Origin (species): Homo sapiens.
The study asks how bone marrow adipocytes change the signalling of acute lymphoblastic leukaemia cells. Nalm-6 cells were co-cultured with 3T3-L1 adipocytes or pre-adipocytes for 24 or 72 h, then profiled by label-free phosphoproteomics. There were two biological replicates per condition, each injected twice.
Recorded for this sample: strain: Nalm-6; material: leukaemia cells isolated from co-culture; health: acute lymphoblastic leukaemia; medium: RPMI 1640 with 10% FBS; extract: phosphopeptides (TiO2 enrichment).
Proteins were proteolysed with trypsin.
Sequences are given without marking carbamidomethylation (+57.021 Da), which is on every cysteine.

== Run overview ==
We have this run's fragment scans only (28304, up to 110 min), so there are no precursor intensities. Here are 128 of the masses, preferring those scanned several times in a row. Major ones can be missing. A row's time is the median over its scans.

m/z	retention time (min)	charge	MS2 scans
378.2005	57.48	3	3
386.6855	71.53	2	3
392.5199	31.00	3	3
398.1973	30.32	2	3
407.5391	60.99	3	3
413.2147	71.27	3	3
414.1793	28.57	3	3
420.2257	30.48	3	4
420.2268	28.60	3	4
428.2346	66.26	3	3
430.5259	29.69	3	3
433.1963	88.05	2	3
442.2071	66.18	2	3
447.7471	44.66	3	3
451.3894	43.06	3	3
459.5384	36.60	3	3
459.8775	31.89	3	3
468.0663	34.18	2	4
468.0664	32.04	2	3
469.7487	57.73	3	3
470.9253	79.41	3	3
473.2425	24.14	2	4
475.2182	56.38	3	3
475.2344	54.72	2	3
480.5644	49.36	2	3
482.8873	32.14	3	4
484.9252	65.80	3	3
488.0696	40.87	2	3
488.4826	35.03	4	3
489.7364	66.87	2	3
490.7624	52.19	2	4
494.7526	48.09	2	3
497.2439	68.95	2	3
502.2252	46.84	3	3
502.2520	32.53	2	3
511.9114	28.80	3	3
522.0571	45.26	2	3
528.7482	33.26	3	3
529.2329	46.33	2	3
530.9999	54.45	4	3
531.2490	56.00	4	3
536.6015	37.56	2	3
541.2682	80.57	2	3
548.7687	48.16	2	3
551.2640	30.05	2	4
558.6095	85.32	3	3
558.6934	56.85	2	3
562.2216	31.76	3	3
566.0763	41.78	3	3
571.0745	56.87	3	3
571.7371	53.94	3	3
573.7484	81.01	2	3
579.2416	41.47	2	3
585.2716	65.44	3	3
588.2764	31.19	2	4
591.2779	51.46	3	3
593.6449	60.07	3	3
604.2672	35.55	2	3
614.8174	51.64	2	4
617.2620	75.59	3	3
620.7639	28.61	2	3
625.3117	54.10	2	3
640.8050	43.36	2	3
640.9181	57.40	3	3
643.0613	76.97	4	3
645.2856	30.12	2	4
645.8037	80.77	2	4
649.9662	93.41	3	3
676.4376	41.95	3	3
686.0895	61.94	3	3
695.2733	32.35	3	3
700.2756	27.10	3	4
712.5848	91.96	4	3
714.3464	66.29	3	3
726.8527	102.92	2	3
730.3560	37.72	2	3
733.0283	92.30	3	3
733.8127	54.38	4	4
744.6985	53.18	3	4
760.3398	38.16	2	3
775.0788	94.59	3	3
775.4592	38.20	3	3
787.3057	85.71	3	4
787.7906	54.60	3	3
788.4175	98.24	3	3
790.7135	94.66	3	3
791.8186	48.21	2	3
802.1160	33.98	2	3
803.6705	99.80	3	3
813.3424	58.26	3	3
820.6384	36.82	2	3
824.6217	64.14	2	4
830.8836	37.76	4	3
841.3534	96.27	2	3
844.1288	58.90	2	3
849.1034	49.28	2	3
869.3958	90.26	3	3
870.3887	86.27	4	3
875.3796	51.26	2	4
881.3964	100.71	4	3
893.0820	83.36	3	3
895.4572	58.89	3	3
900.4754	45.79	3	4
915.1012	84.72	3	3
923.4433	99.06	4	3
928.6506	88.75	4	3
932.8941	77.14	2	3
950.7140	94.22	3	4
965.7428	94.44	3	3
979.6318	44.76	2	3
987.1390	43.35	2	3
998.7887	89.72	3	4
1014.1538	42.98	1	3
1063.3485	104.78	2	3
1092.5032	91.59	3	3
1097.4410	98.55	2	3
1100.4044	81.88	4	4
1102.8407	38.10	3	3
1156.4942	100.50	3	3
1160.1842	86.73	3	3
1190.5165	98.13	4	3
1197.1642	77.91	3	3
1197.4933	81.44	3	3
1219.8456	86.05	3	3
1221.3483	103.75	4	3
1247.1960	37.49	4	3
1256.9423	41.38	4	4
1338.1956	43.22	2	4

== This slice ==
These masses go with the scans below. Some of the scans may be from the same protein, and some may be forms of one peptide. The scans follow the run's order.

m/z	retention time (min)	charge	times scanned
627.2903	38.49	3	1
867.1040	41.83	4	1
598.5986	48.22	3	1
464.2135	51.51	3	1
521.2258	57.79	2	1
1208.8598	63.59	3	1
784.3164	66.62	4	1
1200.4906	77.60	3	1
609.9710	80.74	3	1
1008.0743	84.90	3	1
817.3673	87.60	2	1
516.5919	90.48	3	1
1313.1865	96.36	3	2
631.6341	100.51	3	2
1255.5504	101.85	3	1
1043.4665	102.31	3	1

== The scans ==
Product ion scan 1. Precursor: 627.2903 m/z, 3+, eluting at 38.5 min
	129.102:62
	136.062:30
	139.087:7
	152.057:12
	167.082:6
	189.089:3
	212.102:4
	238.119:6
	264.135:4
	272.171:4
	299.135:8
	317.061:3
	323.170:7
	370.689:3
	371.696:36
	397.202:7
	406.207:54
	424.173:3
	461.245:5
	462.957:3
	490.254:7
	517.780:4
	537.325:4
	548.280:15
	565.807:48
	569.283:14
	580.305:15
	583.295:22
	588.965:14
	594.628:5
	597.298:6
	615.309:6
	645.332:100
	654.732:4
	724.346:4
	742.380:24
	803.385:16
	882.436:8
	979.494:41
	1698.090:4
Peptide call: STKPNSSTPAS(+79.97)PPGTASGR
Confidence: 90%
Alternative assignments: n/a
Protein: B-cell linker protein (BLNK, Q8WV28)
Fragment annotation:
645.332,y_7
406.207,y_9-H3PO4(2+)
979.494,y_11-H3PO4
371.696,y_8(2+)
742.380,y_8
803.385,b_8
548.280,y_6
569.283,b_12-H3PO4(2+)
882.436,b_9-H2O
299.135,PNS internal
323.170,y_7(2+)
490.254,y_11-H3PO4(2+)
615.309,b_6
597.298,b_6-H2O
594.628,p-H3PO4(3+)
212.102,PN internal
189.089,b_2

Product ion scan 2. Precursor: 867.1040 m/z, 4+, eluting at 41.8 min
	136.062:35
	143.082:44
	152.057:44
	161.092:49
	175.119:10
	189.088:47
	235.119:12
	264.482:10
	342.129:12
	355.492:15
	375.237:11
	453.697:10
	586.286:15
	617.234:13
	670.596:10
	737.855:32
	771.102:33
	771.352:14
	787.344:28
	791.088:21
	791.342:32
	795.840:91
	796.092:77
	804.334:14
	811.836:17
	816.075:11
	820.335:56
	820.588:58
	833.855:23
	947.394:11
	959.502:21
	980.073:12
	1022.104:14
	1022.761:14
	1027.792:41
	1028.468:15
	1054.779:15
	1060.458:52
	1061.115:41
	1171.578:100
Peptide call: STPEDHRNS(+79.97)STETDQQPHS(+79.97)PDSSSSVHSIR
Confidence: 15%
Alternative assignments: STPEDHRNSS(+79.97)TETDQQPHS(+79.97)PDSSSSVHSIR (15%); STPEDHRNSST(+79.97)ETDQQPHS(+79.97)PDSSSSVHSIR (10%); STPEDHRNSSTET(+79.97)DQQPHS(+79.97)PDSSSSVHSIR (10%)
Positional isomers that this scan does not fully resolve.
Protein: Protein Jade-3 (JADE3, Q92613), if the peptide is right
Fragment annotation (best match):
1171.578,y_11
161.092,a_2
189.088,b_2
737.855,y_14-H3PO4(2+)
959.502,y_9
586.286,y_11(2+)
342.129,PED internal
375.237,y_3
175.119,y_1

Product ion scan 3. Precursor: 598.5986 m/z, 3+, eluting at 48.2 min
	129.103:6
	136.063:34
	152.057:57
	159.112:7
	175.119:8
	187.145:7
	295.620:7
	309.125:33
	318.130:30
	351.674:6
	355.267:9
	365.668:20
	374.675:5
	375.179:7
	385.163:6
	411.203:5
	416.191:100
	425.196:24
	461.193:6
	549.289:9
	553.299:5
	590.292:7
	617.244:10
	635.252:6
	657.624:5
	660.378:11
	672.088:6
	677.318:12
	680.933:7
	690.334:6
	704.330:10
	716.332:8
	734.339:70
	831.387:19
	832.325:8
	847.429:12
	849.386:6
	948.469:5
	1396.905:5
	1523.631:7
Peptide call: HADHSSLTLGSGS(+79.97)STTR
Confidence: 35%
Alternative assignments: HADHSSLTLGSGSS(+79.97)TTR (30%); HADHSSLTLGSGSST(+79.97)TR (15%); HADHSSLTLGSGSSTT(+79.97)R (10%)
Positional isomers that this scan does not fully resolve.
Protein: E3 ubiquitin-protein ligase HUWE1 (HUWE1, Q7Z6Z7)
Fragment annotation (best match):
416.191,b_8-H2O(2+)
734.339,y_8-H3PO4
309.125,b_6-H2O(2+)
318.130,b_6(2+)
425.196,b_8(2+)
365.668,b_7-H2O(2+)
831.387,b_8-H2O
847.429,y_9-H3PO4
677.318,y_7-H3PO4
617.244,b_6-H2O
832.325,y_8
175.119,y_1
590.292,y_6-H3PO4
635.252,b_6
849.386,b_8
461.193,b_4
948.469,y_10-H3PO4
374.675,b_7(2+)

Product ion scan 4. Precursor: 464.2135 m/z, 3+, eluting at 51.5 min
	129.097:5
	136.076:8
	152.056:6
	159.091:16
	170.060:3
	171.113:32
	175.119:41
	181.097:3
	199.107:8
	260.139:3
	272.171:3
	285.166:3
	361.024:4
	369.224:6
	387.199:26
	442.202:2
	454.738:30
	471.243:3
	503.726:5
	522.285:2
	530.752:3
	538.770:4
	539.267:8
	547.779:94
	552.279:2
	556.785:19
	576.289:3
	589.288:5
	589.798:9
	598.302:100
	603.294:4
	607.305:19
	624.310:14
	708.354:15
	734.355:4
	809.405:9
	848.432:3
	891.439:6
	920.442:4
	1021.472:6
Peptide call: PTWGARPAS(+79.97)PDR
Confidence: 98%
Alternative assignments: n/a
Protein: Protein KHNYN (KHNYN, O15037)
Fragment annotation:
598.302,y_11-H3PO4(2+)
547.779,y_10-H3PO4(2+)
175.119,y_1
171.113,a_2
454.738,y_9-H3PO4(2+)
387.199,y_3
159.091,Imm-W
624.310,y_6-H3PO4
199.107,b_2
503.726,y_9(2+)
181.097,b_2-H2O
471.243,WGAR internal
285.166,GAR internal
442.202,b_4

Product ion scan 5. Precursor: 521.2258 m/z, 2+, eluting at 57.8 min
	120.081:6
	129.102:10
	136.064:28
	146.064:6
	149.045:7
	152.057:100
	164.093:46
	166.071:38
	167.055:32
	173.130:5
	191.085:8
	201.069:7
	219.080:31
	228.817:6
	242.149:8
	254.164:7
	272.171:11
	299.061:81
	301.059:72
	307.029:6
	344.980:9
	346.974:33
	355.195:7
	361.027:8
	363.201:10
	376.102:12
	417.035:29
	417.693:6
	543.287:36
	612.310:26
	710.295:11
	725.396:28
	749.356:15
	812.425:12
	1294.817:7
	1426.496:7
Peptide call: MSLS(+79.97)PSSPR
Confidence: 99%
Alternative assignments: n/a
Protein: Ankyrin repeat and LEM domain-containing protein 2 (ANKLE2, Q86XL3)
Fragment annotation:
543.287,y_5
219.080,b_2
725.396,y_7-H3PO4
612.310,y_6-H3PO4
812.425,y_8-H3PO4
272.171,y_2
710.295,y_6
363.201,y_7-H3PO4(2+)
191.085,a_2
201.069,b_2-H2O

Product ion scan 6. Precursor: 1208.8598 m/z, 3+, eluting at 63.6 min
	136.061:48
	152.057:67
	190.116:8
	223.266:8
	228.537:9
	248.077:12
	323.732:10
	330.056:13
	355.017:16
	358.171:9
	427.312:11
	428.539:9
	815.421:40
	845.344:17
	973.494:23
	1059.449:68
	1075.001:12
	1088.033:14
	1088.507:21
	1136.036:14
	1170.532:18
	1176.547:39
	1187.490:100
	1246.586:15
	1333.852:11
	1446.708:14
Peptide call: REESPMDVDQPS(+79.97)PSAQDTQSIASDGTPQGEKEK
Confidence: 60%
Alternative assignments: REESPMDVDQPSPS(+79.97)AQDTQSIASDGTPQGEKEK (20%); REESPMDVDQPSPSAQDT(+79.97)QSIASDGTPQGEKEK (5%)
Positional isomers that this scan does not fully resolve.
Protein: E3 ubiquitin-protein ligase HUWE1 (HUWE1, Q7Z6Z7)
Fragment annotation (best match):
1187.490,b_10
1059.449,b_9
815.421,y_7
1176.547,b_22-H3PO4(2+)
973.494,y_9
1088.507,y_10
1170.532,y_23-H3PO4(2+)
845.344,b_7
1246.586,y_12
1446.708,y_14

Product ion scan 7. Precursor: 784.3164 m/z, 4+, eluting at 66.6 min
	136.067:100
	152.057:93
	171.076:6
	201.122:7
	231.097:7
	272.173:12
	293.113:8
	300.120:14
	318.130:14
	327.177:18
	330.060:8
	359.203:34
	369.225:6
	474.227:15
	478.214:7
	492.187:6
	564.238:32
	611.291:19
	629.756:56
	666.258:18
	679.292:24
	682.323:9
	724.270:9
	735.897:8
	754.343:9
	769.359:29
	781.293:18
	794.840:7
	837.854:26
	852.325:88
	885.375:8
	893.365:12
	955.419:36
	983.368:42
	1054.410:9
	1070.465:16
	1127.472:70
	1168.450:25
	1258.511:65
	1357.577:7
Peptide call: RTS(+79.97)PSDGAMANYESTEVMGDGESAHDSPR
Confidence: 80%
Alternative assignments: RT(+79.97)SPSDGAMANYESTEVMGDGESAHDSPR (10%); RTSPS(+79.97)DGAMANYESTEVMGDGESAHDSPR (5%)
Positional isomers that this scan does not fully resolve.
Protein: Isoform 2 of GTPase-activating protein and VPS9 domain-containing protein 1 (GAPVD1, Q14C86-2) (or a close relative)
Fragment annotation (best match):
852.325,b_8
1127.472,y_11
1258.511,y_12
629.756,y_12(2+)
983.368,b_9
955.419,y_9
359.203,y_3
564.238,y_11(2+)
769.359,y_7
837.854,y_16(2+)
1168.450,b_11
679.292,y_13(2+)
611.291,y_5
666.258,b_12(2+)
327.177,b_3-H3PO4
781.293,b_7
1070.465,y_10
474.227,y_4
300.120,PSD internal
318.130,EST internal
272.173,y_2
893.365,y_17-H2O(2+)
682.323,y_6
724.270,b_6
754.343,b_8-H3PO4
1054.410,b_10
293.113,YE internal
885.375,b_9-H3PO4
1357.577,y_13
478.214,y_9(2+)
231.097,TE internal
492.187,b_9(2+)

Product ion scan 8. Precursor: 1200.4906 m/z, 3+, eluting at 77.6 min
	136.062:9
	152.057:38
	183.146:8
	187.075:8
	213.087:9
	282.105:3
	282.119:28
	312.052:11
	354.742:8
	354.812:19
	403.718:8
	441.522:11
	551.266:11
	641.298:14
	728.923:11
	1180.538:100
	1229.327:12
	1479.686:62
Peptide call: SNDSTEQNLSDGT(+79.97)PMPDSYPTTPSSTDAATSESK selected as M+1
Confidence: 20%
Alternative assignments: SNDSTEQNLSDGTPMPDSY(+79.97)PTTPSSTDAATSESK selected as M+1 (10%); S(+79.97)NDSTEQNLSDGTPMPDSYPTTPSSTDAATSESK selected as M+1 (5%); SNDSTEQNLS(+79.97)DGTPMPDSYPTTPSSTDAATSESK selected as M+1 (5%)
Positional isomers that this scan does not fully resolve.
Protein: E3 ubiquitin-protein ligase HUWE1 (HUWE1, Q7Z6Z7), if the peptide is right
Fragment annotation (best match):
1180.538,y_12
1479.686,y_15
641.298,y_13(2+)
551.266,y_5
213.087,PD internal

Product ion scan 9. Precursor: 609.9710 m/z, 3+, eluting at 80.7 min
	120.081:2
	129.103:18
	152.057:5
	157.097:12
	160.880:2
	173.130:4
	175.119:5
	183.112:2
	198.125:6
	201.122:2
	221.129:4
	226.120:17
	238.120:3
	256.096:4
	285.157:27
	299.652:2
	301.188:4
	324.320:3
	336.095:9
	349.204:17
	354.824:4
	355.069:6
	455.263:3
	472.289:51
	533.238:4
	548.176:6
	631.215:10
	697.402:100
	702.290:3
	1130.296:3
Peptide call: GVQVPAS(+79.97)PDTVPQPSLR
Confidence: 85%
Alternative assignments: GVQVPASPDT(+79.97)VPQPSLR (5%)
Positional isomers that this scan does not fully resolve.
Protein: Protein Jade-3 (JADE3, Q92613)
Fragment annotation (best match):
697.402,y_6
472.289,y_4
285.157,b_3
129.103,a_2
349.204,y_6(2+)
226.120,PQ internal
157.097,b_2
336.095,PAS(+79.97) internal
198.125,PQ-CO internal
548.176,PAS(+79.97)PD internal
175.119,y_1
173.130,TV-CO internal
702.290,b_7-NH3
455.263,y_4-NH3
201.122,TV internal
183.112,TV-H2O internal

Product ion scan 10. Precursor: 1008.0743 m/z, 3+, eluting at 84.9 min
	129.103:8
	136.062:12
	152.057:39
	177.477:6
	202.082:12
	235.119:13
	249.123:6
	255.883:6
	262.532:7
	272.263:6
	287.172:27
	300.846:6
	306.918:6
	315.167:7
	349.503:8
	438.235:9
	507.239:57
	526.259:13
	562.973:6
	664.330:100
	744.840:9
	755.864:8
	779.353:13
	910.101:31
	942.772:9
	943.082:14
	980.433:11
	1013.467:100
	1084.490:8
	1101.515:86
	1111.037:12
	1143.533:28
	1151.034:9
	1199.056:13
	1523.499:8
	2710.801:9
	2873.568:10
Peptide call: SGGLQT(+79.97)PECLS(+79.97)REGS(+79.97)PIPHDPEFGSK
Confidence: 80%
Alternative assignments: n/a
Protein: Forkhead box protein K1 (FOXK1, P85037), if the peptide is right
Fragment annotation:
664.330,y_6
1013.467,y_9
507.239,y_9(2+)
287.172,a_4
779.353,y_7
526.259,b_6-H3PO4
235.119,PH internal
202.082,b_3
438.235,y_4
129.103,y_1-H2O
315.167,b_4

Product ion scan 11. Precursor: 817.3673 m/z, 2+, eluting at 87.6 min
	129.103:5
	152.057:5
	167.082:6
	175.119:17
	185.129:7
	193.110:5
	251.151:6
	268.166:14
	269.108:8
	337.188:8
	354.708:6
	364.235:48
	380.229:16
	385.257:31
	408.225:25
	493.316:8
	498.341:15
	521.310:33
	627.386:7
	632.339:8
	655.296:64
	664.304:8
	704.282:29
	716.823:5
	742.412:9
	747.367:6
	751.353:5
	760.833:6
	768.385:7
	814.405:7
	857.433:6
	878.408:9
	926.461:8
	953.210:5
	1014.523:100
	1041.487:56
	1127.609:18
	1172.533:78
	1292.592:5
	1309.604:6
Peptide call: LLHMDS(+79.97)DDEIPIR
Confidence: 99%
Alternative assignments: n/a
Protein: Centrosome and spindle pole-associated protein 1 (CSPP1, Q1MSJ5)
Fragment annotation:
1172.533,y_10-H3PO4
655.296,y_11-H3PO4(2+)
1041.487,y_9-H3PO4
364.235,b_3
385.257,y_3
704.282,y_11(2+)
175.119,y_1
498.341,y_4
742.412,y_6
269.108,HM internal
926.461,y_8-H3PO4
768.385,p-H3PO4(2+)
627.386,y_5
760.833,y_12(2+)
857.433,y_7
251.151,LH internal

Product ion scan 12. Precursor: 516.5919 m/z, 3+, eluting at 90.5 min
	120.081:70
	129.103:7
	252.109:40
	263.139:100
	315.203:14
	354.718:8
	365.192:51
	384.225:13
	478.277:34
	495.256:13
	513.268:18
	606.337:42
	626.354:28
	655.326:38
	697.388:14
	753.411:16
Peptide call: NHLLQFALES(+79.97)PAK
Confidence: 99%
Alternative assignments: n/a
Protein: E3 ubiquitin-protein ligase RAD18 (RAD18, Q9NS91)
Fragment annotation:
120.081,Imm-F
365.192,b_3
606.337,b_5
252.109,b_2
478.277,b_4
626.354,y_6-H3PO4
513.268,y_5-H3PO4
753.411,b_6
697.388,y_7-H3PO4
315.203,y_3
384.225,y_4-H3PO4
129.103,y_1-H2O

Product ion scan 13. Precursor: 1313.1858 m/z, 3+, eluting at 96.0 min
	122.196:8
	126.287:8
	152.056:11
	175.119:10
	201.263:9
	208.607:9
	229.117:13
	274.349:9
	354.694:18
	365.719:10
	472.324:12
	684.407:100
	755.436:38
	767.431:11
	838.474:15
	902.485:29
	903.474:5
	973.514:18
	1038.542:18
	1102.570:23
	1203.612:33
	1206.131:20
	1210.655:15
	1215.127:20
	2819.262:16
Peptide call: IDEPST(+79.97)PYHSMMGDDEDACSDTEATEAM(+15.99)APDILAR
Confidence: 35%
Alternative assignments: IDEPS(+79.97)TPYHSMMGDDEDACSDTEATEAM(+15.99)APDILAR (20%); IDEPSTPYHS(+79.97)MMGDDEDACSDTEATEAM(+15.99)APDILAR (15%); IDEPSTPYHSMMGDDEDACS(+79.97)DTEATEAM(+15.99)APDILAR (10%)
Positional isomers that this scan does not fully resolve.
Protein: Protein phosphatase inhibitor 2 (PPP1R2, P41236), if the peptide is right
Fragment annotation (best match):
684.407,y_6
755.436,y_7
1203.612,y_11
902.485,y_8
1102.570,y_10
973.514,y_9
838.474,y_8-CH4SO
229.117,b_2
472.324,y_4
175.119,y_1

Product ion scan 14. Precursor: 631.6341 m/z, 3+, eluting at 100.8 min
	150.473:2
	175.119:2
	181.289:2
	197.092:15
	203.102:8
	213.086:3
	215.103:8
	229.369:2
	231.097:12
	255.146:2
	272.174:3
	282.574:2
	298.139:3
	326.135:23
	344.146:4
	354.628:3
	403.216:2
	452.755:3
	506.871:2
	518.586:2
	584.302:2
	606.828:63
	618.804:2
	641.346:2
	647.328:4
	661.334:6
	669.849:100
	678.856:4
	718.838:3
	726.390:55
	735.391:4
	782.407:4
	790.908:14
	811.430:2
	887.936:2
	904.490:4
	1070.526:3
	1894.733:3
Peptide call: unidentified

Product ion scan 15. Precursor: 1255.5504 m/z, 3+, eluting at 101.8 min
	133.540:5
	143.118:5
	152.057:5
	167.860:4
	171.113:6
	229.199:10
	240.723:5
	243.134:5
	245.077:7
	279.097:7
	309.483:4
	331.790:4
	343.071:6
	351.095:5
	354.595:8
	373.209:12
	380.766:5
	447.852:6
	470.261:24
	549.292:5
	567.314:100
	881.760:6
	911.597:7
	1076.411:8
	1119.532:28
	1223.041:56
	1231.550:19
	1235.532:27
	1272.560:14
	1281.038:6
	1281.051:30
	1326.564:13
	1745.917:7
Peptide call: GLLEDEADYVVPVEDNDENYIHPTESSS(+79.97)PPPEK
Confidence: 35%
Alternative assignments: GLLEDEADYVVPVEDNDENYIHPTES(+79.97)SSPPPEK (15%); GLLEDEADYVVPVEDNDENYIHPTESS(+79.97)SPPPEK (10%)
Positional isomers that this scan does not fully resolve.
Protein: B-cell linker protein (BLNK, Q8WV28), if the peptide is right
Fragment annotation (best match):
567.314,y_5
470.261,y_4
373.209,y_3
279.097,DY internal
245.077,ED internal
1281.038,y_22(2+)
171.113,b_2
243.134,LE internal
143.118,a_2

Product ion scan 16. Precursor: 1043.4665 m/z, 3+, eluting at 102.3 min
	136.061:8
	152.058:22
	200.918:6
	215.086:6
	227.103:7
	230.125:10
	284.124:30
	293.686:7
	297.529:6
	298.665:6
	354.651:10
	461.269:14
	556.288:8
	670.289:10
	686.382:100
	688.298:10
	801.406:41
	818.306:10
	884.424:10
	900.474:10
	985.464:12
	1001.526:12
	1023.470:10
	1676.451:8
Peptide call: DPAMSSVTLT(+79.97)PPTS(+79.97)PEEVQTVDPQSVQK
Confidence: 55%
Alternative assignments: DPAMSSVT(+79.97)LTPPTS(+79.97)PEEVQTVDPQSVQK (10%); DPAMSSVTLT(+79.97)PPT(+79.97)SPEEVQTVDPQSVQK (5%); DPAMSS(+79.97)VTLTPPTS(+79.97)PEEVQTVDPQSVQK (5%)
Positional isomers that this scan does not fully resolve.
Protein: Mediator of RNA polymerase II transcription subunit 13 (MED13, Q9UHV7), if the peptide is right
Fragment annotation (best match):
686.382,y_6
801.406,y_7
284.124,b_3
461.269,y_4
1001.526,y_9
985.464,b_10-H3PO4
1023.470,y_18(2+)
884.424,b_9-H2O
688.298,b_7
670.289,b_7-H2O
900.474,y_8
556.288,y_10-H2O(2+)
227.103,PE internal

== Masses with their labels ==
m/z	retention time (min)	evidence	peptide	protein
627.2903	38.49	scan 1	STKPNSSTPAS(+79.97)PPGTASGR	BLNK
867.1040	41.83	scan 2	STPEDHRNS(+79.97)STETDQQPHS(+79.97)PDSSSSVHSIR (only a guess)	JADE3, if the peptide is right
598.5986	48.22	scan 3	HADHSSLTLGSGS(+79.97)STTR (site uncertain)	HUWE1
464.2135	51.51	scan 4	PTWGARPAS(+79.97)PDR	KHNYN
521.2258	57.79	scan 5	MSLS(+79.97)PSSPR	ANKLE2
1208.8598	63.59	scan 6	REESPMDVDQPS(+79.97)PSAQDTQSIASDGTPQGEKEK (site uncertain)	HUWE1
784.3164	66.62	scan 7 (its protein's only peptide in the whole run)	RTS(+79.97)PSDGAMANYESTEVMGDGESAHDSPR (site uncertain)	GAPVD1 (or a close relative) (rests on one peptide)
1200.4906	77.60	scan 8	SNDSTEQNLSDGT(+79.97)PMPDSYPTTPSSTDAATSESK selected as M+1 (only a guess)	HUWE1, if the peptide is right
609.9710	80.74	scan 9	GVQVPAS(+79.97)PDTVPQPSLR (site uncertain)	JADE3
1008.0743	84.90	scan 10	SGGLQT(+79.97)PECLS(+79.97)REGS(+79.97)PIPHDPEFGSK (uncertain)	FOXK1, if the peptide is right
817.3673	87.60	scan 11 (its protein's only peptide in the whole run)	LLHMDS(+79.97)DDEIPIR	CSPP1 (rests on one peptide)
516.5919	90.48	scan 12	NHLLQFALES(+79.97)PAK	RAD18
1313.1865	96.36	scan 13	IDEPST(+79.97)PYHSMMGDDEDACSDTEATEAM(+15.99)APDILAR (only a guess)	PPP1R2, if the peptide is right
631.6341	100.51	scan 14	not assigned	-
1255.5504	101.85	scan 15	GLLEDEADYVVPVEDNDENYIHPTESSS(+79.97)PPPEK (only a guess)	BLNK, if the peptide is right
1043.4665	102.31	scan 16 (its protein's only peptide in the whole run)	DPAMSSVTLT(+79.97)PPTS(+79.97)PEEVQTVDPQSVQK (uncertain)	MED13, if the peptide is right (rests on one peptide)

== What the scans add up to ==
- Scans 3 and 6: 2 peptides of E3 ubiquitin-protein ligase HUWE1 (HUWE1, Q7Z6Z7). These scans cover residues 2522-2538 and 3805-3837 of its 4374 residues. Scan 8 may belong here too.